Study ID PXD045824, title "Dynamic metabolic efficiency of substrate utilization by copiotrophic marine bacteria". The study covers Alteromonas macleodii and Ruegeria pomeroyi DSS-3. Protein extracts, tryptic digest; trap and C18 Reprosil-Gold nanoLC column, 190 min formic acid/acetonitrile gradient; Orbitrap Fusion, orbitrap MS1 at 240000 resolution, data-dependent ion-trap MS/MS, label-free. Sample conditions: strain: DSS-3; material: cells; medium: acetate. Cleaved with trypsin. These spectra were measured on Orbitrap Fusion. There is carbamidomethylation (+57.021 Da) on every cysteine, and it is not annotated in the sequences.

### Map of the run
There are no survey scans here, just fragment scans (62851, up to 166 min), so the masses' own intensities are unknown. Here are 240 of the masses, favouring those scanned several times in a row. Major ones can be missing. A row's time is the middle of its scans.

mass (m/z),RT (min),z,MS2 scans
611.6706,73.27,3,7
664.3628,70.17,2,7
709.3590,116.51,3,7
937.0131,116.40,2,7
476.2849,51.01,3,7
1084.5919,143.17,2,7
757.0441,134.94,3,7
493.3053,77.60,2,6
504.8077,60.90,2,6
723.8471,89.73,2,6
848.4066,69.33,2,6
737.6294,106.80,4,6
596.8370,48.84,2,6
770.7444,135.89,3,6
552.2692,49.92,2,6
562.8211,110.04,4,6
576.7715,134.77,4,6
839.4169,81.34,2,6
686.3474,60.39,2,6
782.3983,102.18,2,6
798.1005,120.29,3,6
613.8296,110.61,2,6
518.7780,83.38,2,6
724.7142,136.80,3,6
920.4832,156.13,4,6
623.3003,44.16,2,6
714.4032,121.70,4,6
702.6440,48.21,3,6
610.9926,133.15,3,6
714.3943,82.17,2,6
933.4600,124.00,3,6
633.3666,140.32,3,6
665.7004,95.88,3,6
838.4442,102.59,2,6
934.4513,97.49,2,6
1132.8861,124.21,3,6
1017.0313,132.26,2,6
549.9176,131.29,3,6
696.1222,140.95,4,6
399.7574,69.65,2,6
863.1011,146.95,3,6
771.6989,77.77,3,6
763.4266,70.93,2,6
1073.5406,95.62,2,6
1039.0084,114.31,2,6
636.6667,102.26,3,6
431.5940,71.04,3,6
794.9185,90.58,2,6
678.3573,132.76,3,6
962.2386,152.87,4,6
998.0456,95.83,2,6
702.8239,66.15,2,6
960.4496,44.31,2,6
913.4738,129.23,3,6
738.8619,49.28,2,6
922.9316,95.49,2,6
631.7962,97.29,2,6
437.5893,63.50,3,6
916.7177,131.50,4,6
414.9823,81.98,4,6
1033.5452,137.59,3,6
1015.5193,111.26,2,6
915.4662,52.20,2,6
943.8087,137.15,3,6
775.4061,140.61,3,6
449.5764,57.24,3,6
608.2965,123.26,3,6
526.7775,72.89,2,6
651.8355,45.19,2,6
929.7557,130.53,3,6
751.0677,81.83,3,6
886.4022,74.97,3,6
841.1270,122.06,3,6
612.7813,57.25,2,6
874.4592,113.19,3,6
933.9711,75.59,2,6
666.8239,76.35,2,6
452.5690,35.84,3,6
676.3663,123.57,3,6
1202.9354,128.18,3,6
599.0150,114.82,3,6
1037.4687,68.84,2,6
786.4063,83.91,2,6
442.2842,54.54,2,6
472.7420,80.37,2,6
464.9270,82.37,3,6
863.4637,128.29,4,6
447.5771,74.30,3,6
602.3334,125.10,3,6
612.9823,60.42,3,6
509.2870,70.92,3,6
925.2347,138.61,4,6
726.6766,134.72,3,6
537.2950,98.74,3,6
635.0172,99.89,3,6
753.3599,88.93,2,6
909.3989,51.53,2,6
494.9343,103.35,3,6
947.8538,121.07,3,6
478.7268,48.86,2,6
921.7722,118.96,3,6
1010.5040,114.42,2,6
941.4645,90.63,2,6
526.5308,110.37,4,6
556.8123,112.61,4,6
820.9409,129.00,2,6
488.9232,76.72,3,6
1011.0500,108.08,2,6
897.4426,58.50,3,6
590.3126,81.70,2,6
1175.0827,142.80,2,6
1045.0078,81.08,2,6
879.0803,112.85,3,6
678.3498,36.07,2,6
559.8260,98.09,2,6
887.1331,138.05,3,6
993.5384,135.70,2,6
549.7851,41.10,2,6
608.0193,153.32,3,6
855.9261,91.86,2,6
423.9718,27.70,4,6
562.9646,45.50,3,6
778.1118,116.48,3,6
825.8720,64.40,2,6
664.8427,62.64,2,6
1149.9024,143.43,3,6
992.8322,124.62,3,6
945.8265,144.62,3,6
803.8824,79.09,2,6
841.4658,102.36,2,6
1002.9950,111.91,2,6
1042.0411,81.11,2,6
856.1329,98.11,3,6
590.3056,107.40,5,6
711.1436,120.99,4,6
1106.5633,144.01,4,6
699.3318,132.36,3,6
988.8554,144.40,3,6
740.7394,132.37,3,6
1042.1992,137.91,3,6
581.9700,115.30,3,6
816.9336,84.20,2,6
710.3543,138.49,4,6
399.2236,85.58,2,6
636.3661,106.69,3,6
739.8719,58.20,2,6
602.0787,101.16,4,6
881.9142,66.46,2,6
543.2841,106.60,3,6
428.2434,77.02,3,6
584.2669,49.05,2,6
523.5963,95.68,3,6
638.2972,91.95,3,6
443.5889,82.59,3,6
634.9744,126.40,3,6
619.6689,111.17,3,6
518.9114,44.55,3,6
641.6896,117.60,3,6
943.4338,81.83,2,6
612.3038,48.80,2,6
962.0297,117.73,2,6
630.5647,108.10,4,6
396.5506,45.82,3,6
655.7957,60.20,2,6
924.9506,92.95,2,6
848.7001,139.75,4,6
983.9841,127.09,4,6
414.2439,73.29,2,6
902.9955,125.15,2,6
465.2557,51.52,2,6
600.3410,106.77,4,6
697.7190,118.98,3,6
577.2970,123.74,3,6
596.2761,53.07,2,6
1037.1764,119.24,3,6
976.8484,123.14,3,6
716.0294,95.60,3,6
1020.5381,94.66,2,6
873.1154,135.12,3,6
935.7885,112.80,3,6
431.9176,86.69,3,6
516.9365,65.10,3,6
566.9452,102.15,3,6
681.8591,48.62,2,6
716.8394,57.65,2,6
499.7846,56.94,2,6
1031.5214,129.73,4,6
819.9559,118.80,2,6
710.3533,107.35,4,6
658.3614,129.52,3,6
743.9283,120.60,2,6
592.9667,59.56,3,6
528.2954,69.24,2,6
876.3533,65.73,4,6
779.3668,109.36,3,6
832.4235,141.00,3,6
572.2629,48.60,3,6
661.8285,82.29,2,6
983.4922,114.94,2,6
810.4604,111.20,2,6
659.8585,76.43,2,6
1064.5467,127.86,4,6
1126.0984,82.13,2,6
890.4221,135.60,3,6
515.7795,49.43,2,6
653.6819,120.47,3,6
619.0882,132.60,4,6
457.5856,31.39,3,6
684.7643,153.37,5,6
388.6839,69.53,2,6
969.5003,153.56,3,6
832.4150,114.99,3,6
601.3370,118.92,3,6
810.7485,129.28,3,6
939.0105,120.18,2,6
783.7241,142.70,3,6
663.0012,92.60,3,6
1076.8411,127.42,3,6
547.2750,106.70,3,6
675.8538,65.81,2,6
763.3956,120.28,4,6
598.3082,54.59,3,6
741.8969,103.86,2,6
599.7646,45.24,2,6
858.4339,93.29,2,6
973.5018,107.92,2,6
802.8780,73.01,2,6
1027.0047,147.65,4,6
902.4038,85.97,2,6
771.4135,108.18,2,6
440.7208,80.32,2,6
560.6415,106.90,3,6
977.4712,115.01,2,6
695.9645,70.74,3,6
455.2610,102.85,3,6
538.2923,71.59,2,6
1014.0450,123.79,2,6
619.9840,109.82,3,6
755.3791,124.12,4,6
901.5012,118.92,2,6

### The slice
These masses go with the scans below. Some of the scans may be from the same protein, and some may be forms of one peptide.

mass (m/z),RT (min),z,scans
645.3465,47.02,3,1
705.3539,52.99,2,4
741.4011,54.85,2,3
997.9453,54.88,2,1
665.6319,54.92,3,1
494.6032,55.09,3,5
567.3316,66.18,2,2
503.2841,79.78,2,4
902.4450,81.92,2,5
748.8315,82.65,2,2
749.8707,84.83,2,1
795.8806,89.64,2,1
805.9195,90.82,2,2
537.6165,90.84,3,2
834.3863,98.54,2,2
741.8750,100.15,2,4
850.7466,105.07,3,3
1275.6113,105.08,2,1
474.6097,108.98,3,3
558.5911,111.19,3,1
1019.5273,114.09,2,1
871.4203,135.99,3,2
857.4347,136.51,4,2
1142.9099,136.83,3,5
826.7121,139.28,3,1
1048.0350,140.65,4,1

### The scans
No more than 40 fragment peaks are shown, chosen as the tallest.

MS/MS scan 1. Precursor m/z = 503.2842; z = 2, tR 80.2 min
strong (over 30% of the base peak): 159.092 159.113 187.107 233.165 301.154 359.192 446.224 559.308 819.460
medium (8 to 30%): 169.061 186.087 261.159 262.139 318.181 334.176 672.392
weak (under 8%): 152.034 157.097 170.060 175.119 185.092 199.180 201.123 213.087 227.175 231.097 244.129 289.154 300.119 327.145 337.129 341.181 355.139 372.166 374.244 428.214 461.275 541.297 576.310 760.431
ID: SVFIISPDK
Confidence in the match: confident
Identified fragments:
| m/z | ion |
|---|---|
| 157.10 | int(SP-CO) |
| 159.11 | a2+ |
| 185.09 | int(SP) |
| 187.11 | b2+ |
| 199.18 | int(II-CO) |
| 201.12 | int(IS) |
| 213.09 | int(PD) |
| 227.18 | int(II) |
| 233.17 | int(FI-CO) |
| 244.13 | y2-H2O+ |
| 261.16 | int(FI) |
| 262.14 | y2+ |
| 300.12 | int(SPD) |
| 334.18 | b3+ |
| 341.18 | y3-H2O+ |
| 359.19 | y3+ |
| 374.24 | int(FII) |
| 428.21 | y4-H2O+ |
| 446.22 | y4+ |
| 461.28 | int(FIIS) |
| 541.30 | y5-H2O+ |
| 559.31 | y5+ |
| 672.39 | y6+ |
| 819.46 | y7+ |

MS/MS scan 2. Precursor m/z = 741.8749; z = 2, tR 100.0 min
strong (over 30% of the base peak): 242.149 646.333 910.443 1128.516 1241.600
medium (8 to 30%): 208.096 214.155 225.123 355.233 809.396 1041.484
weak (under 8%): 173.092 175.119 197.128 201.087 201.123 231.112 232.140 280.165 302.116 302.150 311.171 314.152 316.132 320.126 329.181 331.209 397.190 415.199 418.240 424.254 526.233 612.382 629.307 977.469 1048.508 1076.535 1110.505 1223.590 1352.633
ID: LQLSMTYPMSVGR
Confidence in the match: confident
Identified fragments:
| m/z | ion |
|---|---|
| 175.12 | y1+ |
| 201.12 | int(LS) |
| 214.16 | a2+ |
| 225.12 | b2-NH3+ |
| 232.14 | y2+ |
| 242.15 | b2+ |
| 302.12 | int(SMT-H2O) |
| 311.17 | int(QLS-H2O) |
| 316.13 | int(PMS) |
| 320.13 | int(SMT) |
| 329.18 | int(QLS) |
| 331.21 | y3+ |
| 355.23 | b3+ |
| 415.20 | int(PMSV) |
| 418.24 | y4+ |
| 424.25 | b4-H2O+ |
| 629.31 | y6-NH3+ |
| 646.33 | y6+ |
| 809.40 | y7+ |
| 910.44 | y8+ |
| 1041.48 | y9+ |
| 1110.51 | y10-H2O+ |
| 1128.52 | y10+ |
| 1223.59 | y11-H2O+ |
| 1241.60 | y11+ |
| 1352.63 | y12-NH3+ |

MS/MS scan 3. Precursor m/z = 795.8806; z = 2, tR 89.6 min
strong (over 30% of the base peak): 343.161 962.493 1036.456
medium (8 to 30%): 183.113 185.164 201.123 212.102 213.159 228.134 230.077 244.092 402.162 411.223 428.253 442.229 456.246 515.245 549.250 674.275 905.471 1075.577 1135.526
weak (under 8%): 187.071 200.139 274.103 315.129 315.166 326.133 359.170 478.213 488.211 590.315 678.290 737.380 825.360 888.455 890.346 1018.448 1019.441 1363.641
ID: INDIVPNFEADTDK
Confidence in the match: probable
Identified fragments:
| m/z | ion |
|---|---|
| 185.16 | int(IV-CO) |
| 187.07 | int(AD) |
| 200.14 | a2+ |
| 212.10 | int(PN) |
| 213.16 | int(IV) |
| 228.13 | b2+ |
| 230.08 | int(ND) |
| 315.17 | a3+ |
| 326.13 | b3-NH3+ |
| 343.16 | b3+ |
| 359.17 | int(PNF) |
| 442.23 | int(NDIV) |
| 456.25 | b4+ |
| 478.21 | y4+ |
| 488.21 | int(PNFE) |
| 549.25 | y5+ |
| 674.28 | int(PNFEAD) |
| 678.29 | y6+ |
| 825.36 | y7+ |
| 1018.45 | y9-H2O+ |
| 1036.46 | y9+ |
| 1135.53 | y10+ |
| 1363.64 | y12+ |
Likely also present: ISADQIGPAFSDQIK/2 at m/z 795.41, with b2+ 201.12, b5+ 515.25, y5+ 590.32, y6+ 737.38, y8+ 905.47, y9+ 962.49, y10+ 1075.58

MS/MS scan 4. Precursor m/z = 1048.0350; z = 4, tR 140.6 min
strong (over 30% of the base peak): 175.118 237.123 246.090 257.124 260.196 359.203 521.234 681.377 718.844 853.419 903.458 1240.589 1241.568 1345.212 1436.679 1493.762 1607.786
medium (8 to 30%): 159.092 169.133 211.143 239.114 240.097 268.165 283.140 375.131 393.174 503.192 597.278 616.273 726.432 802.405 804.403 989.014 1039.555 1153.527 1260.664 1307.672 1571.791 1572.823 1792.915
ID: TYQQPLATPANWETGQDVIVALALDNAAAEEKYGALDIK with an M+1 precursor
Confidence in the match: unlikely
Other contenders: TYQQPLATPANWQTGQDVIVALALDN[Deamidated]AAAEEKYGALDIK with an M+1 precursor, unlikely; TYQQPLATPANWQTGQDVIVALALDNAAAEEKYGALDIK with an M+2 precursor, unlikely; TYQQPLATPAN[Deamidated]WQTGQDVIVALALDNAAAEEKYGALDIK with an M+1 precursor, unlikely
Identified fragments under the best match:
| m/z | ion |
|---|---|
| 159.09 | immonium W |
| 237.12 | a2+ |
| 257.12 | int(NAA) |
| 260.20 | y2+ |
| 283.14 | int(PAN) |
| 393.17 | b3+ |
| 521.23 | b4+ |
| 802.41 | b7+ |
| 804.40 | y15++ |
| 903.46 | b8+ |
| 1307.67 | y12+ |
| 1493.76 | y28-NH3++ |
| 1607.79 | y15+ |

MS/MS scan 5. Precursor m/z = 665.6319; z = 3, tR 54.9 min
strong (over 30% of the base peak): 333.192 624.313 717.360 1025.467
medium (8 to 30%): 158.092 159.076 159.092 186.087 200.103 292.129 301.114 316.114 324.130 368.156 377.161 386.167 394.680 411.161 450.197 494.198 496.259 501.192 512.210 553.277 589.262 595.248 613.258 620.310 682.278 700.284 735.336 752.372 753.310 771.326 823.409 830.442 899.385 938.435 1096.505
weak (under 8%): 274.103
ID: ADHSTTSAQASDAQAGYWK
Confidence in the match: confident
Identified fragments:
| m/z | ion |
|---|---|
| 159.08 | a2+ |
| 159.09 | immonium W |
| 200.10 | int(AQ) |
| 274.10 | int(ASD) |
| 292.13 | int(AGY) |
| 324.13 | b3+ |
| 333.19 | y2+ |
| 377.16 | b8-H2O++ |
| 386.17 | b8++ |
| 411.16 | b4+ |
| 450.20 | b9++ |
| 494.20 | b5-H2O+ |
| 496.26 | y3+ |
| 512.21 | b5+ |
| 553.28 | y4+ |
| 595.25 | b6-H2O+ |
| 613.26 | b6+ |
| 624.31 | y5+ |
| 682.28 | b7-H2O+ |
| 700.28 | b7+ |
| 752.37 | y6+ |
| 753.31 | b8-H2O+ |
| 771.33 | b8+ |
| 823.41 | y7+ |
| 899.39 | b9+ |
| 938.44 | y8+ |
| 1025.47 | y9+ |
| 1096.51 | y10+ |
Likely also present: NADEALPPASMSK/2 at m/z 665.82, with b2+ 186.09, b3+ 301.11, b5+ 501.19, y6+ 620.31, y7+ 717.36, y8+ 830.44

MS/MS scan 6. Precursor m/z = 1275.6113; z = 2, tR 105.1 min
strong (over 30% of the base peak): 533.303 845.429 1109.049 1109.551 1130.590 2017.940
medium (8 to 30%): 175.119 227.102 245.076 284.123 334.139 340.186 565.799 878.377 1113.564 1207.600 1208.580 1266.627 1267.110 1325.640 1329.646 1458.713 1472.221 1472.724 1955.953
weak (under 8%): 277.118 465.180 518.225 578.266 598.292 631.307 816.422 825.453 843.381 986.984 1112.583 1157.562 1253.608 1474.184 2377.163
ID: AFDMLPADAYLPDGRTPADSATVR
Confidence in the match: probable
Identified fragments:
| m/z | ion |
|---|---|
| 175.12 | y1+ |
| 284.12 | int(PAD) |
| 334.14 | b3+ |
| 465.18 | b4+ |
| 518.23 | int(PADAY) |
| 533.30 | y5+ |
| 578.27 | b5+ |
| 631.31 | y6-NH3+ |
| 816.42 | y8+ |
| 845.43 | y16++ |
| 986.98 | y19++ |
| 1109.05 | y21++ |
| 1109.55 | y21++ isotope |
| 1112.58 | y11-H2O+ |
| 1113.56 | y11-NH3+ |
| 1130.59 | y11+ |
| 1157.56 | y22-H2O++ |
| 1267.11 | precursor-NH3++ |
| 1325.64 | y13-NH3+ |
| 1955.95 | y19-NH3+ |
| 2017.94 | b19+ |

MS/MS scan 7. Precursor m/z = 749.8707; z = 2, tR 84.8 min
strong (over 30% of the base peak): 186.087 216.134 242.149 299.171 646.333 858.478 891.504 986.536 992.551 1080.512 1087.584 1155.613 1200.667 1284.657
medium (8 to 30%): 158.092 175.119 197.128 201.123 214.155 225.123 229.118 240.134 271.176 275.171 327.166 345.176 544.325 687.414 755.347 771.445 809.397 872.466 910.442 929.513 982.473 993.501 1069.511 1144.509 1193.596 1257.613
Compared with scan 2, this peptide measures about 15.99 Da heavier. Recurring here: scan 2's b2+, y1+, y6+, y7+ and y8+. Shifted by that mass: that scan's y10+ to 1144.51.
ID: LQLSM[Oxidation]TYPMSVGR
Confidence in the match: confident
Identified fragments:
| m/z | ion |
|---|---|
| 158.09 | y1-NH3+ |
| 175.12 | y1+ |
| 214.16 | a2+ |
| 225.12 | b2-NH3+ |
| 242.15 | b2+ |
| 646.33 | y6+ |
| 809.40 | y7+ |
| 910.44 | y8+ |
| 1080.51 | y10-CH4SO+ |
| 1144.51 | y10+ |
| 1193.60 | y11-CH4SO+ |
Likely also present: NALITGASGGIGGAIAR/2 at m/z 749.92, with b2+ 186.09, b3+ 299.17, y9+ 771.45, y10+ 858.48, y11+ 929.51, y12+ 986.54, y13+ 1087.58, y14+ 1200.67

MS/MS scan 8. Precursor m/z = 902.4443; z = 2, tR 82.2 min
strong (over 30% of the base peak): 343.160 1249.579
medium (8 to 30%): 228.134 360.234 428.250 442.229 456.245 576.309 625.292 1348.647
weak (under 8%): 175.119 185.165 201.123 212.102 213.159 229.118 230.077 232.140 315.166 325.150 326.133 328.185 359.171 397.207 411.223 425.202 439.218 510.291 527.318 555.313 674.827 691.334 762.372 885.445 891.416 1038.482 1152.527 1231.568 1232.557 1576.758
Against scan 3, the neutral mass is about 213.13 Da heavier. Shared peaks include that scan's b2+, b3+ and b4+. Shifted by that mass: that scan's y4+ to 691.33 (y6+ here), y5+ to 762.37 (y7+ here), y6+ to 891.42 (y8+ here), y7+ to 1038.48 (y9+ here), y9+ to 1249.58 (y11+ here).
ID: INDIVPNFEADTDKGR
Confidence in the match: confident
Identified fragments:
| m/z | ion |
|---|---|
| 175.12 | y1+ |
| 185.17 | int(IV-CO) |
| 201.12 | int(DI-CO) |
| 212.10 | int(PN) |
| 213.16 | int(IV) |
| 228.13 | b2+ |
| 229.12 | int(DI) |
| 230.08 | int(ND) |
| 232.14 | y2+ |
| 315.17 | a3+ |
| 325.15 | b3-H2O+ |
| 326.13 | b3-NH3+ |
| 328.19 | int(DIV) |
| 343.16 | b3+ |
| 359.17 | int(PNF) |
| 360.23 | y3+ |
| 428.25 | a4+ |
| 439.22 | b4-NH3+ |
| 442.23 | int(NDIV) |
| 456.25 | b4+ |
| 527.32 | a5+ |
| 555.31 | b5+ |
| 576.31 | y5+ |
| 625.29 | y11++ |
| 674.83 | y12++ |
| 691.33 | y6+ |
| 762.37 | y7+ |
| 891.42 | y8+ |
| 1038.48 | y9+ |
| 1152.53 | y10+ |
| 1231.57 | y11-H2O+ |
| 1232.56 | y11-NH3+ |
| 1249.58 | y11+ |
| 1348.65 | y12+ |
| 1576.76 | y14+ |

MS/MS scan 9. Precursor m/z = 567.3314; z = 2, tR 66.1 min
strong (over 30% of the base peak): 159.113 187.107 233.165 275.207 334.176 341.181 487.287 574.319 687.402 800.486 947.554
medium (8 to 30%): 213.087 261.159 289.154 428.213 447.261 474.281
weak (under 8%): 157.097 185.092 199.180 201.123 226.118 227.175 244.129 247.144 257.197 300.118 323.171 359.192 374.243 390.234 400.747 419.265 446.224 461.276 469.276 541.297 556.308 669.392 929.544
Compared with scan 1, this peptide measures about 128.09 Da heavier. Shared peaks include that scan's b2+ and b3+. Moved by the same mass: scan 1's y2+ to 390.23 (y3+ here), y3+ to 487.29 (y4+ here), y4+ to 574.32 (y5+ here), y5+ to 687.40 (y6+ here), y6+ to 800.49 (y7+ here).
ID: SVFIISPDKK
Confidence in the match: confident
Identified fragments:
| m/z | ion |
|---|---|
| 157.10 | int(SP-CO) |
| 159.11 | a2+ |
| 185.09 | int(SP) |
| 187.11 | b2+ |
| 199.18 | int(II-CO) |
| 201.12 | int(IS) |
| 213.09 | int(PD) |
| 227.18 | int(II) |
| 233.17 | int(FI-CO) |
| 244.13 | int(DK) |
| 247.14 | int(VF) |
| 257.20 | y2-H2O+ |
| 261.16 | int(FI) |
| 275.21 | y2+ |
| 300.12 | int(SPD) |
| 334.18 | b3+ |
| 341.18 | int(PDK) |
| 374.24 | int(FII) |
| 390.23 | y3+ |
| 400.75 | y7++ |
| 419.27 | a4+ |
| 428.21 | int(SPDK) |
| 447.26 | b4+ |
| 461.28 | int(FIIS) |
| 469.28 | y4-H2O+ |
| 474.28 | y8++ |
| 487.29 | y4+ |
| 556.31 | y5-H2O+ |
| 574.32 | y5+ |
| 669.39 | y6-H2O+ |
| 687.40 | y6+ |
| 800.49 | y7+ |
| 929.54 | y8-H2O+ |
| 947.55 | y8+ |

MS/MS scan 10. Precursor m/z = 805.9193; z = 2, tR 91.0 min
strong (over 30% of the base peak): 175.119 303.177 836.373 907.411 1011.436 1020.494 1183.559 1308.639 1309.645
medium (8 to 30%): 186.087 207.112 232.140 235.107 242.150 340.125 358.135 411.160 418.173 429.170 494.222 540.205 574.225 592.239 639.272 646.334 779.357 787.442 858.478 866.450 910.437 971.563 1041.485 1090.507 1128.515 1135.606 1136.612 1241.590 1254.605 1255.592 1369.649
Against scan 2, this peptide measures about 128.09 Da heavier. The peaks in common include scan 2's y1+, y2+, y6+, y8+, y9+, y10+ and y11+.
ID: KLQLSMTYPMSVGR
Confidence in the match: confident
Identified fragments:
| m/z | ion |
|---|---|
| 175.12 | y1+ |
| 232.14 | y2+ |
| 646.33 | y6+ |
| 910.44 | y8+ |
| 1041.49 | y9+ |
| 1128.52 | y10+ |
| 1241.59 | y11+ |
| 1369.65 | y12+ |
Likely also present: GGAGDAYIAGGVEMMGR/2 at m/z 806.37, with b3+ 186.09, b5+ 358.14, b6+ 429.17, y4+ 494.22, b7+ 592.24, y7+ 779.36, y8+ 836.37, y9+ 907.41, y10+ 1020.49, y11+ 1183.56

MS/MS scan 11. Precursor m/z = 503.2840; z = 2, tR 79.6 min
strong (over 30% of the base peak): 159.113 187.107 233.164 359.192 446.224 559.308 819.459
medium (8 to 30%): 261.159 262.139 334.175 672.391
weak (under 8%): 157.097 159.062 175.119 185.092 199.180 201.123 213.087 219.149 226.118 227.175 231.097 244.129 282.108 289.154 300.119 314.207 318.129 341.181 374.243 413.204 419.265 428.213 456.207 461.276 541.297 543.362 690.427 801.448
The same precursor as scan 1. Shared peaks include that scan's b2+, b3+, y2+, y3+, y4+, y5+, y6+ and y7+.
ID: SVFIISPDK
Confidence in the match: confident
Identified fragments:
| m/z | ion |
|---|---|
| 157.10 | int(SP-CO) |
| 159.11 | a2+ |
| 185.09 | int(SP) |
| 187.11 | b2+ |
| 199.18 | int(II-CO) |
| 201.12 | int(IS) |
| 213.09 | int(PD) |
| 227.18 | int(II) |
| 233.16 | int(FI-CO) |
| 244.13 | y2-H2O+ |
| 261.16 | int(FI) |
| 262.14 | y2+ |
| 282.11 | int(SPD-H2O) |
| 300.12 | int(SPD) |
| 314.21 | int(IIS) |
| 334.18 | b3+ |
| 341.18 | y3-H2O+ |
| 359.19 | y3+ |
| 374.24 | int(FII) |
| 413.20 | int(ISPD) |
| 428.21 | y4-H2O+ |
| 446.22 | y4+ |
| 461.28 | int(FIIS) |
| 541.30 | y5-H2O+ |
| 559.31 | y5+ |
| 672.39 | y6+ |
| 801.45 | y7-H2O+ |
| 819.46 | y7+ |

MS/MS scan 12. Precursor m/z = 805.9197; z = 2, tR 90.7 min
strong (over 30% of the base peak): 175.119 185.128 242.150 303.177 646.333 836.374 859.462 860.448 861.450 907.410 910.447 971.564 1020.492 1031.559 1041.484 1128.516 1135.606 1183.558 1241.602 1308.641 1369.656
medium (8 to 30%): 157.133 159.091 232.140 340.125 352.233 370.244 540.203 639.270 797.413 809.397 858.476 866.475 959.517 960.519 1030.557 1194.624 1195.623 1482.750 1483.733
The same precursor as scan 10 and at about the same time. Shared peaks include scan 10's y1+, y2+, y6+, y8+, y9+, y10+, y11+ and y12+.
ID: KLQLSMTYPMSVGR
Confidence in the match: confident
Identified fragments:
| m/z | ion |
|---|---|
| 175.12 | y1+ |
| 232.14 | y2+ |
| 352.23 | b3-H2O+ |
| 370.24 | b3+ |
| 646.33 | y6+ |
| 797.41 | precursor-NH3++ |
| 809.40 | y7+ |
| 910.45 | y8+ |
| 1041.48 | y9+ |
| 1128.52 | y10+ |
| 1241.60 | y11+ |
| 1369.66 | y12+ |
| 1482.75 | y13+ |
Likely also present: GGAGDAYIAGGVEMMGR/2 at m/z 806.37, with y8+ 836.37, y9+ 907.41, y10+ 1020.49, y11+ 1183.56

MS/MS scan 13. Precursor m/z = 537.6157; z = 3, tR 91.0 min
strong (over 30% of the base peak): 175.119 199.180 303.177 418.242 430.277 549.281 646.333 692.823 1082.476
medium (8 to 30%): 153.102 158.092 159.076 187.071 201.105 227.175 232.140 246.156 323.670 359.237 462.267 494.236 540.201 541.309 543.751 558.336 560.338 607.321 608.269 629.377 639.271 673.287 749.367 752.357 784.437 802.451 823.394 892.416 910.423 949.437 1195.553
Same neutral mass as scan 12, in a different charge state and at about the same time. Shared peaks include scan 12's y1+, y2+ and y6+.
ID: KLQLSMTYPMSVGR
Confidence in the match: probable
Identified fragments:
| m/z | ion |
|---|---|
| 158.09 | y1-NH3+ |
| 175.12 | y1+ |
| 232.14 | y2+ |
| 323.67 | y6++ |
| 418.24 | y4+ |
| 549.28 | y5+ |
| 646.33 | y6+ |
| 784.44 | b7-H2O+ |
| 802.45 | b7+ |
Likely also present: SAEDHVLASAAQALAR/3 at m/z 537.28, with b2+ 159.08, y2+ 246.16, y3+ 359.24, y4+ 430.28, b5+ 540.20, y5+ 558.34, b6+ 639.27, b7+ 752.36, b8+ 823.39, b9+ 910.42

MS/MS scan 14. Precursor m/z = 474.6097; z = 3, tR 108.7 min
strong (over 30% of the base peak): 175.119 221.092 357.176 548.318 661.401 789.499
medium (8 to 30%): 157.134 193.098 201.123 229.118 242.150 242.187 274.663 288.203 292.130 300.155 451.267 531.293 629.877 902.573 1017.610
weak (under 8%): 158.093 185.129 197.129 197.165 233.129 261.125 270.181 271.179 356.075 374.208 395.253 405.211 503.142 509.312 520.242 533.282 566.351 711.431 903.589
ID: YGALDIKLPYLR
Confidence in the match: confident
Identified fragments:
| m/z | ion |
|---|---|
| 157.13 | int(AL-CO) |
| 158.09 | y1-NH3+ |
| 175.12 | y1+ |
| 185.13 | int(AL) |
| 193.10 | a2+ |
| 201.12 | int(LD-CO) |
| 221.09 | b2+ |
| 229.12 | int(LD) |
| 233.13 | int(PY-CO) |
| 242.15 | int(GAL) |
| 242.19 | int(IK) |
| 261.13 | int(PY) |
| 271.18 | y2-NH3+ |
| 274.66 | y4++ |
| 288.20 | y2+ |
| 292.13 | b3+ |
| 300.16 | int(ALD) |
| 357.18 | int(GALD) |
| 374.21 | int(LPY) |
| 395.25 | y6++ |
| 405.21 | b4+ |
| 451.27 | y3+ |
| 509.31 | y8++ |
| 520.24 | b5+ |
| 531.29 | y4-NH3+ |
| 548.32 | y4+ |
| 629.88 | y11++ |
| 661.40 | y5+ |
| 789.50 | y6+ |
| 902.57 | y7+ |
| 1017.61 | y8+ |

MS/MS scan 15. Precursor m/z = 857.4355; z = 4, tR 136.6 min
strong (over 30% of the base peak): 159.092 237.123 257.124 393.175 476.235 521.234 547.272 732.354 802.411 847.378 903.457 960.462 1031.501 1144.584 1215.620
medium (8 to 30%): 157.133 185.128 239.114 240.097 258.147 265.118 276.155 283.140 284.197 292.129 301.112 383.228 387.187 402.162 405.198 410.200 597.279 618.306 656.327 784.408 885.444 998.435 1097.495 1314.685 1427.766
ID: TYQQPLATPANWQTGQDVIVALALDNAAAEEK
Confidence in the match: confident
Identified fragments:
| m/z | ion |
|---|---|
| 157.13 | int(LA-CO) |
| 159.09 | immonium W |
| 185.13 | int(LA) |
| 237.12 | a2+ |
| 257.12 | int(QQ) |
| 258.15 | y2-H2O+ |
| 265.12 | b2+ |
| 276.16 | y2+ |
| 283.14 | int(PAN) |
| 284.20 | int(IVA) |
| 292.13 | int(YQ) |
| 301.11 | int(GQD) |
| 383.23 | int(PLAT) |
| 387.19 | y3-H2O+ |
| 393.18 | b3+ |
| 402.16 | int(TGQD) |
| 405.20 | y3+ |
| 476.24 | y4+ |
| 521.23 | b4+ |
| 547.27 | y5+ |
| 597.28 | int(PANWQ) |
| 618.31 | y6+ |
| 732.35 | y7+ |
| 802.41 | b7+ |
| 847.38 | y8+ |
| 885.44 | b8-H2O+ |
| 903.46 | b8+ |
| 960.46 | y9+ |
| 1031.50 | y10+ |
| 1144.58 | y11+ |
| 1215.62 | y12+ |
| 1314.69 | y13+ |
| 1427.77 | y14+ |

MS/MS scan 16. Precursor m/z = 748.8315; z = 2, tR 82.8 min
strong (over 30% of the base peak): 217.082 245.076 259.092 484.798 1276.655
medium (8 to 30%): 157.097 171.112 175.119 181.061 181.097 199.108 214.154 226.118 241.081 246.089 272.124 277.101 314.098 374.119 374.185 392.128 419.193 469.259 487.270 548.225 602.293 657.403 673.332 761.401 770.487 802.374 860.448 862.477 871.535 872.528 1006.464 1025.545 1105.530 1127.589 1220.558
ID: MNKLDAEFGVDEE
Confidence in the match: confident
Identified fragments:
| m/z | ion |
|---|---|
| 246.09 | b2+ |
| 259.09 | y2-H2O+ |
| 272.12 | int(GVD) |
| 277.10 | y2+ |
| 374.12 | y3-H2O+ |
| 374.19 | b3+ |
| 392.13 | y3+ |
| 419.19 | int(FGVD) |
| 469.26 | b4-H2O+ |
| 487.27 | b4+ |
| 602.29 | b5+ |
| 673.33 | b6+ |
| 802.37 | b7+ |
| 1006.46 | b9+ |
| 1105.53 | b10+ |
| 1220.56 | b11+ |

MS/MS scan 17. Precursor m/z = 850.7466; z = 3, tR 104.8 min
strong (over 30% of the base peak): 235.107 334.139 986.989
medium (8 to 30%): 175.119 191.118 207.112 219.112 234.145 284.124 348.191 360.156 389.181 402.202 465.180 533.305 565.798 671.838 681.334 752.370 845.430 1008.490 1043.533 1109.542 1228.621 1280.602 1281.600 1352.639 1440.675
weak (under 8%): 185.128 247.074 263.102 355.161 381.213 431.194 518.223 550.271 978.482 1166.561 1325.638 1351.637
The same neutral mass as scan 6, at another charge and at about the same time. The peaks in common include scan 6's b3+, b4+, y1+, y5+, y16++ and y19++.
ID: AFDMLPADAYLPDGRTPADSATVR
Confidence in the match: probable
Identified fragments:
| m/z | ion |
|---|---|
| 175.12 | y1+ |
| 191.12 | a2+ |
| 219.11 | b2+ |
| 247.07 | int(DM) |
| 263.10 | int(FD) |
| 284.12 | int(PAD) |
| 334.14 | b3+ |
| 355.16 | int(PADA) |
| 360.16 | int(DML) |
| 465.18 | b4+ |
| 518.22 | int(PADAY) |
| 533.31 | y5+ |
| 565.80 | y11++ |
| 671.84 | y13++ |
| 845.43 | y16++ |
| 978.48 | y19-NH3++ |
| 986.99 | y19++ |
| 1043.53 | y20++ |
| 1166.56 | y22++ |
| 1325.64 | y13-NH3+ |
Likely also present: SFLAGNTGAQAGGWFSK/2 at m/z 849.91, with y2+ 234.15, b2+ 235.11, b3+ 348.19, y3+ 381.21, y6+ 681.33, y7+ 752.37, y10+ 1008.49, y11+ 1109.54, y13+ 1280.60, y14+ 1351.64

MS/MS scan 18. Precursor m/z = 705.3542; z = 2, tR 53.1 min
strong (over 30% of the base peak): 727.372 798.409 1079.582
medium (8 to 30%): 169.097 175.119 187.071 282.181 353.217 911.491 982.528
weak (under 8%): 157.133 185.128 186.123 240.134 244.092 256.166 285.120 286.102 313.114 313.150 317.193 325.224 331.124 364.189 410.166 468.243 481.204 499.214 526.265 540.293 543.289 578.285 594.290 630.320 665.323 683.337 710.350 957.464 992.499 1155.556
ID: ADGSPALAPSPEAAR
Confidence in the match: confident
Identified fragments:
| m/z | ion |
|---|---|
| 157.13 | int(AL-CO) |
| 169.10 | int(PA) |
| 175.12 | y1+ |
| 185.13 | int(AL) |
| 187.07 | b2+ |
| 244.09 | b3+ |
| 256.17 | int(ALA) |
| 282.18 | int(PAL) |
| 313.11 | b4-H2O+ |
| 313.15 | int(GSPA) |
| 317.19 | y3+ |
| 331.12 | b4+ |
| 353.22 | int(PALA) |
| 364.19 | y7++ |
| 410.17 | b5-H2O+ |
| 481.20 | b6-H2O+ |
| 499.21 | b6+ |
| 526.27 | y5-NH3+ |
| 540.29 | y11++ |
| 543.29 | y5+ |
| 594.29 | b7-H2O+ |
| 630.32 | y6+ |
| 665.32 | b8-H2O+ |
| 683.34 | b8+ |
| 710.35 | y7-NH3+ |
| 727.37 | y7+ |
| 798.41 | y8+ |
| 911.49 | y9+ |
| 982.53 | y10+ |
| 1079.58 | y11+ |

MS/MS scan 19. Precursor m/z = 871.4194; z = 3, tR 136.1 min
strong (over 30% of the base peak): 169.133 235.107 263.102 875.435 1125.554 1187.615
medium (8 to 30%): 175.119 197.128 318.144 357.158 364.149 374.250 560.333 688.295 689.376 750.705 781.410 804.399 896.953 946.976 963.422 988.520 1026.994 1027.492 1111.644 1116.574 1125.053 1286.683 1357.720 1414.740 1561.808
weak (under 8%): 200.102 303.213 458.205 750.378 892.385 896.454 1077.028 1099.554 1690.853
ID: DFTPVCTTEFGAVAQLADEWAKR
Confidence in the match: confident
Identified fragments:
| m/z | ion |
|---|---|
| 169.13 | int(PV-CO) |
| 175.12 | y1+ |
| 197.13 | int(PV) |
| 200.10 | int(AQ) |
| 235.11 | a2+ |
| 263.10 | b2+ |
| 303.21 | y2+ |
| 357.16 | int(PVC) |
| 364.15 | b3+ |
| 374.25 | y3+ |
| 458.21 | int(TPVC) |
| 560.33 | y4+ |
| 688.30 | int(PVCTTE) |
| 689.38 | y5+ |
| 781.41 | y14++ |
| 804.40 | y6+ |
| 875.44 | y7+ |
| 896.45 | y16++ |
| 896.95 | y16++ isotope |
| 946.98 | y17++ |
| 988.52 | y8+ |
| 1026.99 | y18++ |
| 1027.49 | y18++ isotope |
| 1099.55 | y9-NH3+ |
| 1116.57 | y9+ |
| 1125.05 | y20++ |
| 1125.55 | y20++ isotope |
| 1187.62 | y10+ |
| 1286.68 | y11+ |
| 1357.72 | y12+ |
| 1414.74 | y13+ |
| 1561.81 | y14+ |
| 1690.85 | y15+ |

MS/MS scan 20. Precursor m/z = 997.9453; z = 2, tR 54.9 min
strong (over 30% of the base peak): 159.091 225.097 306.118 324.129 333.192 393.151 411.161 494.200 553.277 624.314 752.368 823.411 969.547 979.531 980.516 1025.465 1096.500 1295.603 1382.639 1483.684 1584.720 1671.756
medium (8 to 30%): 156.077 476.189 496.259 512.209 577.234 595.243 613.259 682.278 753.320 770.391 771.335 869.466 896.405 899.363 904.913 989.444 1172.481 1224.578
Same neutral mass as scan 5, in a different charge state and at about the same time. Shared peaks include that scan's y2+, y3+, y4+, y5+, y6+, y7+, y9+ and y10+.
ID: ADHSTTSAQASDAQAGYWK
Confidence in the match: confident
Identified fragments:
| m/z | ion |
|---|---|
| 159.09 | immonium W |
| 225.10 | int(HS) |
| 306.12 | b3-H2O+ |
| 324.13 | b3+ |
| 333.19 | y2+ |
| 393.15 | b4-H2O+ |
| 411.16 | b4+ |
| 494.20 | b5-H2O+ |
| 496.26 | y3+ |
| 512.21 | b5+ |
| 553.28 | y4+ |
| 595.24 | b6-H2O+ |
| 613.26 | b6+ |
| 624.31 | y5+ |
| 682.28 | b7-H2O+ |
| 752.37 | y6+ |
| 753.32 | b8-H2O+ |
| 771.34 | b8+ |
| 823.41 | y7+ |
| 896.41 | y17-NH3++ |
| 904.91 | y17++ |
| 989.44 | precursor-NH3++ |
| 1025.47 | y9+ |
| 1096.50 | y10+ |
| 1172.48 | b12+ |
| 1224.58 | y11+ |
| 1295.60 | y12+ |
| 1382.64 | y13+ |
| 1483.68 | y14+ |
| 1584.72 | y15+ |
| 1671.76 | y16+ |

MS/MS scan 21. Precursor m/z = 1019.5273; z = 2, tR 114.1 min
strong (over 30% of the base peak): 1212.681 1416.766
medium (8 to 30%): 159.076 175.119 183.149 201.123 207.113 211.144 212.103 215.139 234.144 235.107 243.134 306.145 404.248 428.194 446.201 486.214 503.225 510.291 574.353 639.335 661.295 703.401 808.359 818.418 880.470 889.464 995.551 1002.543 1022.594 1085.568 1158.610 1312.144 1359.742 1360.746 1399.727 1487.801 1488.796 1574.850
ID: SFAGTSAGFPIIADEGLAVSK
Confidence in the match: confident
Identified fragments:
| m/z | ion |
|---|---|
| 159.08 | int(GT) |
| 183.15 | int(PI-CO) |
| 207.11 | a2+ |
| 211.14 | int(PI) |
| 234.14 | y2+ |
| 235.11 | b2+ |
| 306.15 | b3+ |
| 404.25 | y4+ |
| 446.20 | b5-H2O+ |
| 510.29 | int(PIIAD) |
| 574.35 | y6+ |
| 639.34 | int(PIIADE) |
| 661.30 | b8-H2O+ |
| 703.40 | y7+ |
| 808.36 | b9-H2O+ |
| 818.42 | y8+ |
| 889.46 | y9+ |
| 1002.54 | y10+ |
| 1212.68 | y12+ |
| 1359.74 | y13+ |
| 1360.75 | y13+ isotope |
| 1399.73 | y14-NH3+ |
| 1416.77 | y14+ |
| 1487.80 | y15+ |
| 1488.80 | y15+ isotope |
| 1574.85 | y16+ |

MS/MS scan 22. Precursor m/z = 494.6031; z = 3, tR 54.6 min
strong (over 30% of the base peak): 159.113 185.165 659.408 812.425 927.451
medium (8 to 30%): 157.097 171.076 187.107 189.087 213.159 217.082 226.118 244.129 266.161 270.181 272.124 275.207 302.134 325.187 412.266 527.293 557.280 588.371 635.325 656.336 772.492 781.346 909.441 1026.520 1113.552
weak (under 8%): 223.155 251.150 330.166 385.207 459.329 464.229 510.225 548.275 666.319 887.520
ID: VIGVSVDGVEDHKK
Confidence in the match: confident
Identified fragments:
| m/z | ion |
|---|---|
| 157.10 | int(GV) |
| 159.11 | int(VS-CO) |
| 185.17 | a2+ |
| 187.11 | int(VS) |
| 213.16 | b2+ |
| 226.12 | int(GVS-H2O) |
| 244.13 | int(GVS) |
| 266.16 | int(HK) |
| 270.18 | b3+ |
| 272.12 | int(VDG) |
| 275.21 | y2+ |
| 302.13 | int(SVD) |
| 412.27 | y3+ |
| 464.23 | y8++ |
| 527.29 | y4+ |
| 548.28 | y10-H2O++ |
| 557.28 | y10++ |
| 635.33 | y12++ |
| 656.34 | y5+ |
| 812.43 | y7+ |
| 909.44 | y8-H2O+ |
| 927.45 | y8+ |
| 1026.52 | y9+ |
| 1113.55 | y10+ |
Likely also present: TDLAEALKK/2 at m/z 494.79, with b2+ 217.08, b3+ 330.17, y4+ 459.33, y5+ 588.37, y6+ 659.41, y7+ 772.49, y8+ 887.52

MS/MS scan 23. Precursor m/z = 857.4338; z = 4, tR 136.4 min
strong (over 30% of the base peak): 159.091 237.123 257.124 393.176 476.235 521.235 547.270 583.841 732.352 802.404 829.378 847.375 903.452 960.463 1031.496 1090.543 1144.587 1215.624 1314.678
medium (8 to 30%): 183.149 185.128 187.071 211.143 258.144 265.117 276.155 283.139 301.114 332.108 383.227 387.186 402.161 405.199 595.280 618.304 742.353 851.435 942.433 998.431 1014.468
The same precursor as scan 15 and at about the same time. Shared peaks include that scan's y6+, y7+, y8+, y9+, y10+, y11+, y12+ and y13+.
ID: TYQQPLATPANWQTGQDVIVALALDNAAAEEK
Confidence in the match: confident
Identified fragments:
| m/z | ion |
|---|---|
| 159.09 | immonium W |
| 183.15 | int(PL-CO) |
| 185.13 | int(LA) |
| 211.14 | int(PL) |
| 237.12 | a2+ |
| 257.12 | int(QQ) |
| 258.14 | y2-H2O+ |
| 265.12 | b2+ |
| 276.16 | y2+ |
| 283.14 | int(PAN) |
| 301.11 | int(GQD) |
| 383.23 | int(PLAT) |
| 387.19 | y3-H2O+ |
| 393.18 | b3+ |
| 402.16 | int(TGQD) |
| 405.20 | y3+ |
| 476.24 | y4+ |
| 521.24 | b4+ |
| 547.27 | y5+ |
| 618.30 | y6+ |
| 732.35 | y7+ |
| 802.40 | b7+ |
| 829.38 | y8-H2O+ |
| 847.38 | y8+ |
| 903.45 | b8+ |
| 960.46 | y9+ |
| 1014.47 | y10-NH3+ |
| 1031.50 | y10+ |
| 1144.59 | y11+ |
| 1215.62 | y12+ |
| 1314.68 | y13+ |

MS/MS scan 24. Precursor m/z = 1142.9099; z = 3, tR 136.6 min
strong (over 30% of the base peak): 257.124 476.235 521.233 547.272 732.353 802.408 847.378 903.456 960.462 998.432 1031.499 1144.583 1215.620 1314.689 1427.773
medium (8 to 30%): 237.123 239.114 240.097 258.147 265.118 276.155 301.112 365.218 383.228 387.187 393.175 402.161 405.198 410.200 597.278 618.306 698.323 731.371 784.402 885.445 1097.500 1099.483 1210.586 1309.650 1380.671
Same neutral mass as scan 23, in a different charge state and at about the same time. Shared peaks include scan 23's y6+, y7+, y8+, y9+, y10+, y11+, y12+ and y13+.
ID: TYQQPLATPANWQTGQDVIVALALDNAAAEEK
Confidence in the match: confident
Identified fragments:
| m/z | ion |
|---|---|
| 237.12 | a2+ |
| 257.12 | int(QQ) |
| 258.15 | y2-H2O+ |
| 265.12 | b2+ |
| 276.16 | y2+ |
| 301.11 | int(GQD) |
| 383.23 | int(PLAT) |
| 387.19 | y3-H2O+ |
| 393.18 | b3+ |
| 402.16 | int(TGQD) |
| 405.20 | y3+ |
| 476.24 | y4+ |
| 521.23 | b4+ |
| 547.27 | y5+ |
| 597.28 | int(PANWQ) |
| 618.31 | y6+ |
| 698.32 | int(PANWQT) |
| 731.37 | b6+ |
| 732.35 | y7+ |
| 784.40 | b7-H2O+ |
| 802.41 | b7+ |
| 847.38 | y8+ |
| 885.45 | b8-H2O+ |
| 903.46 | b8+ |
| 960.46 | y9+ |
| 1031.50 | y10+ |
| 1144.58 | y11+ |
| 1215.62 | y12+ |
| 1314.69 | y13+ |
| 1427.77 | y14+ |

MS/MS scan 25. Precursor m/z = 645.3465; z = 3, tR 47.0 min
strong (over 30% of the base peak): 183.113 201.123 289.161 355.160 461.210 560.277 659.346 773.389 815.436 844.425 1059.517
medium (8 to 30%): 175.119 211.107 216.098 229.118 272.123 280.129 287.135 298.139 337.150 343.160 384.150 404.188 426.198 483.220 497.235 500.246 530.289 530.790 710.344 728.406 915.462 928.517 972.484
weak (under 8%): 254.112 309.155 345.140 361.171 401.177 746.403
ID: no peptide assigned

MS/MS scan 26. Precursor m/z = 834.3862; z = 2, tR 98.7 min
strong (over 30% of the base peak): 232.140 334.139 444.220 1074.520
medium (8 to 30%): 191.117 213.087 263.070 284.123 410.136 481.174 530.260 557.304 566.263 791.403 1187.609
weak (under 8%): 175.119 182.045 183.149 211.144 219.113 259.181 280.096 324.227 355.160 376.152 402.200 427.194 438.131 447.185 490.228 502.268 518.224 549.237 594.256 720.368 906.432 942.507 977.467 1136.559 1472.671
Against scan 17, this peptide measures about 882.46 Da lighter. Recurring here: scan 17's b2+, b3+ and y1+.
ID: AFDM[Oxidation]LPADAYLPDGR
Confidence in the match: confident
Identified fragments:
| m/z | ion |
|---|---|
| 175.12 | y1+ |
| 183.15 | int(LP-CO) |
| 191.12 | a2+ |
| 211.14 | int(LP) |
| 213.09 | int(PD) |
| 219.11 | b2+ |
| 232.14 | y2+ |
| 263.07 | int(DM[Oxidation]) |
| 284.12 | int(PAD) |
| 334.14 | b3+ |
| 355.16 | int(PADA) |
| 376.15 | int(DM[Oxidation]L) |
| 410.14 | int(FDM[Oxidation]) |
| 427.19 | y4-NH3+ |
| 444.22 | y4+ |
| 481.17 | b4+ |
| 518.22 | int(PADAY) |
| 530.26 | b5-CH4SO+ |
| 557.30 | y5+ |
| 566.26 | a5+ |
| 594.26 | b5+ |
| 720.37 | y6+ |
| 791.40 | y7+ |
| 906.43 | y8+ |
| 977.47 | y9+ |
| 1074.52 | y10+ |
| 1187.61 | y11+ |

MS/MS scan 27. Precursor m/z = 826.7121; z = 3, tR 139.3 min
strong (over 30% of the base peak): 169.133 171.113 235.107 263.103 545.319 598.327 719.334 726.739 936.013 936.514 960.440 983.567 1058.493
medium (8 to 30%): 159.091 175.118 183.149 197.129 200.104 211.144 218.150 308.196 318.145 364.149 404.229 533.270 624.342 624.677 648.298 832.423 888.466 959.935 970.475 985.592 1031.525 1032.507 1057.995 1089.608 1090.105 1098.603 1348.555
Compared with scan 19, the neutral mass is about 134.12 Da lighter. The peaks in common include that scan's b2+ and b3+. Moved by the same mass, divided by the ion's charge: that scan's y18++ to 959.94 (y17++ here), y20++ to 1058.00 (y19++ here).
ID: DFTPVCTTEFGAVAQLADEWAK + a sodium ion in place of a proton (+21.982 Da) (site open)
Confidence in the match: probable
Identified fragments:
| m/z | ion |
|---|---|
| 159.09 | immonium W |
| 218.15 | y2+ |
| 235.11 | a2+ |
| 263.10 | b2+ |
| 364.15 | b3+ |
| 404.23 | y3+ |
| 533.27 | y4+ |
| 648.30 | y5+ |
| 719.33 | y6+ |
| 832.42 | y7+ |
| 959.94 | y17++ |
| 960.44 | y17++ isotope |
| 1058.00 | y19++ |
| 1058.49 | y19++ isotope |
| 1348.56 | b12+ |

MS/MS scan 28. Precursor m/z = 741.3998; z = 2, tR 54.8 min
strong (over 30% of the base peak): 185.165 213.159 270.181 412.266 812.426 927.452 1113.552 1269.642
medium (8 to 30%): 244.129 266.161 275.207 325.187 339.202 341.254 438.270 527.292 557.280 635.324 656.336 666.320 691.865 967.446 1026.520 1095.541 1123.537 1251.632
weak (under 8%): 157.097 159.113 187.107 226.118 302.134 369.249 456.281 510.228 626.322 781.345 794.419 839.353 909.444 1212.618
The same neutral mass as scan 22, in a different charge state and at about the same time. Recurring here: that scan's y4+, y5+, y7+, y8+, y9+, y10+, y10++ and y12++.
ID: VIGVSVDGVEDHKK
Confidence in the match: confident
Identified fragments:
| m/z | ion |
|---|---|
| 157.10 | int(GV) |
| 159.11 | int(VS-CO) |
| 185.17 | a2+ |
| 187.11 | int(VS) |
| 213.16 | b2+ |
| 226.12 | int(GVS-H2O) |
| 244.13 | int(GVS) |
| 266.16 | int(HK) |
| 270.18 | b3+ |
| 275.21 | y2+ |
| 302.13 | int(SVD) |
| 341.25 | a4+ |
| 369.25 | b4+ |
| 412.27 | y3+ |
| 438.27 | b5-H2O+ |
| 456.28 | b5+ |
| 510.23 | int(EDHK) |
| 527.29 | y4+ |
| 557.28 | y10++ |
| 626.32 | y12-H2O++ |
| 635.32 | y12++ |
| 656.34 | y5+ |
| 691.87 | y13++ |
| 794.42 | y7-H2O+ |
| 812.43 | y7+ |
| 909.44 | y8-H2O+ |
| 927.45 | y8+ |
| 1026.52 | y9+ |
| 1095.54 | y10-H2O+ |
| 1113.55 | y10+ |
| 1212.62 | y11+ |
| 1251.63 | y12-H2O+ |
| 1269.64 | y12+ |

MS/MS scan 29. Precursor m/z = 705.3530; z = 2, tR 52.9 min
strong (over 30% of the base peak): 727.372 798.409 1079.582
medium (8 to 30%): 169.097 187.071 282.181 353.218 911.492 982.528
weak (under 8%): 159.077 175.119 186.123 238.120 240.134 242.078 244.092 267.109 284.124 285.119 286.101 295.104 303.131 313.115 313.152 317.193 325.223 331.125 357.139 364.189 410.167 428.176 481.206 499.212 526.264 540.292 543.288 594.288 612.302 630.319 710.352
Same precursor as scan 18 and at about the same time. Shared peaks include scan 18's y6+, y7+, y7++, y8+, y9+, y10+, y11+ and y11++.
ID: ADGSPALAPSPEAAR
Confidence in the match: confident
Identified fragments:
| m/z | ion |
|---|---|
| 159.08 | a2+ |
| 169.10 | int(PA) |
| 175.12 | y1+ |
| 187.07 | b2+ |
| 244.09 | b3+ |
| 282.18 | int(PAL) |
| 303.13 | a4+ |
| 313.12 | b4-H2O+ |
| 313.15 | int(GSPA) |
| 317.19 | y3+ |
| 331.13 | b4+ |
| 353.22 | int(PALA) |
| 357.14 | int(DGSP) |
| 364.19 | y7++ |
| 410.17 | b5-H2O+ |
| 428.18 | b5+ |
| 481.21 | b6-H2O+ |
| 499.21 | b6+ |
| 526.26 | y5-NH3+ |
| 540.29 | y11++ |
| 543.29 | y5+ |
| 594.29 | b7-H2O+ |
| 612.30 | b7+ |
| 630.32 | y6+ |
| 710.35 | y7-NH3+ |
| 727.37 | y7+ |
| 798.41 | y8+ |
| 911.49 | y9+ |
| 982.53 | y10+ |
| 1079.58 | y11+ |

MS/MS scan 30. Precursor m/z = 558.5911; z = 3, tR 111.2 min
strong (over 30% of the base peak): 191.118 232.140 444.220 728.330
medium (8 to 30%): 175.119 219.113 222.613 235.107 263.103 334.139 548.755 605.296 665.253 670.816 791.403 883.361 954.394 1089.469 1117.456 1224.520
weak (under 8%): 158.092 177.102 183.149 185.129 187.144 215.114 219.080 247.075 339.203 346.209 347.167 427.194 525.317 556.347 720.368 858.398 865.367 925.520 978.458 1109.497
Against scan 26, the neutral mass is about 5.99 Da heavier. The peaks in common include that scan's b2+, b3+, y1+, y2+, y4+, y6+ and y7+.
ID: AFDMLPADAYLPDGR plus a sodium ion in place of a proton (+21.982 Da), site not determined
Confidence in the match: probable
Identified fragments:
| m/z | ion |
|---|---|
| 158.09 | y1-NH3+ |
| 175.12 | y1+ |
| 191.12 | a2+ |
| 215.11 | y2-NH3+ |
| 219.08 | int(DM-CO) |
| 219.11 | b2+ |
| 222.61 | y4++ |
| 232.14 | y2+ |
| 235.11 | int(AY) |
| 247.08 | int(DM) |
| 263.10 | int(FD) |
| 334.14 | b3+ |
| 347.17 | y3+ |
| 427.19 | y4-NH3+ |
| 444.22 | y4+ |
| 548.76 | y10++ |
| 605.30 | y11++ |
| 670.82 | y12++ |
| 720.37 | y6+ |
| 728.33 | y13++ |
| 791.40 | y7+ |
| 883.36 | b8+ |
| 954.39 | b9+ |
| 1089.47 | a10+ |
| 1117.46 | b10+ |

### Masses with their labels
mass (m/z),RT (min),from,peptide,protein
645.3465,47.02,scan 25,unknown,-
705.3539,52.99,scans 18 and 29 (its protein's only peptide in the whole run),ADGSPALAPSPEAAR,SGNH/GDSL hydrolase family protein (Q5LV57) (rests on one peptide)
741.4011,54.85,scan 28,VIGVSVDGVEDHKK,Alkyl hydroperoxide reductase C (Q5LN29)
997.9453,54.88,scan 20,ADHSTTSAQASDAQAGYWK,Sodium symporter small subunit domain-containing protein (Q5LSF7)
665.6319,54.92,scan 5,ADHSTTSAQASDAQAGYWK,Sodium symporter small subunit domain-containing protein (Q5LSF7)
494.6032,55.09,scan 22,VIGVSVDGVEDHKK,Alkyl hydroperoxide reductase C (Q5LN29)
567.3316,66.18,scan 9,SVFIISPDKK,Alkyl hydroperoxide reductase C (Q5LN29)
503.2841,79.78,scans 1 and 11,SVFIISPDK,Alkyl hydroperoxide reductase C (Q5LN29)
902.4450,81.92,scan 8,INDIVPNFEADTDKGR,Alkyl hydroperoxide reductase C (Q5LN29)
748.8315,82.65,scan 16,MNKLDAEFGVDEE,Sodium symporter small subunit domain-containing protein (Q5LSF7)
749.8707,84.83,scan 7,LQLSM[Oxidation]TYPMSVGR,Alkyl hydroperoxide reductase C (Q5LN29)
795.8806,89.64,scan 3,INDIVPNFEADTDK,Alkyl hydroperoxide reductase C (Q5LN29)
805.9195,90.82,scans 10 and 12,KLQLSMTYPMSVGR,Alkyl hydroperoxide reductase C (Q5LN29)
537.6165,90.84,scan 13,KLQLSMTYPMSVGR,Alkyl hydroperoxide reductase C (Q5LN29)
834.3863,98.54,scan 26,AFDM[Oxidation]LPADAYLPDGR,Alkyl hydroperoxide reductase C (Q5LN29)
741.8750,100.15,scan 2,LQLSMTYPMSVGR,Alkyl hydroperoxide reductase C (Q5LN29)
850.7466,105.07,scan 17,AFDMLPADAYLPDGRTPADSATVR,Alkyl hydroperoxide reductase C (Q5LN29)
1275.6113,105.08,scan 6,AFDMLPADAYLPDGRTPADSATVR,Alkyl hydroperoxide reductase C (Q5LN29)
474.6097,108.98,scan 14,YGALDIKLPYLR,Alkyl hydroperoxide reductase C (Q5LN29)
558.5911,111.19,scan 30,AFDMLPADAYLPDGR + a sodium ion in place of a proton (+21.982 Da) (site open),Alkyl hydroperoxide reductase C (Q5LN29)
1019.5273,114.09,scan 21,SFAGTSAGFPIIADEGLAVSK,Alkyl hydroperoxide reductase C (Q5LN29)
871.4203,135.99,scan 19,DFTPVCTTEFGAVAQLADEWAKR,Alkyl hydroperoxide reductase C (Q5LN29)
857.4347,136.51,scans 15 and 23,TYQQPLATPANWQTGQDVIVALALDNAAAEEK,Alkyl hydroperoxide reductase C (Q5LN29)
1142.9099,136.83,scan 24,TYQQPLATPANWQTGQDVIVALALDNAAAEEK,Alkyl hydroperoxide reductase C (Q5LN29)
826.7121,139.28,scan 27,"DFTPVCTTEFGAVAQLADEWAK plus a sodium ion in place of a proton (+21.982 Da), site not determined",Alkyl hydroperoxide reductase C (Q5LN29)
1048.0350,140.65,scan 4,TYQQPLATPANWETGQDVIVALALDNAAAEEKYGALDIK with an M+1 precursor (only a guess),-

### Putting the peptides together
- Scans 1, 2, 3, 6, 7, 8, 9, 10, 11, 12, 13, 14, 15, 17, 19, 21, 22, 23, 24, 26, 27, 28 and 30: 14 peptides of Alkyl hydroperoxide reductase C (SPO3383, Q5LN29). These scans cover residues 5-20, 40-62, 66-79, 86-153 and 168-211 of its 217 residues.
- Scans 5, 16 and 20: 2 peptides of Sodium symporter small subunit domain-containing protein (SPO1811, Q5LSF7). These scans cover residues 2-20 and 82-94 of its 94 residues.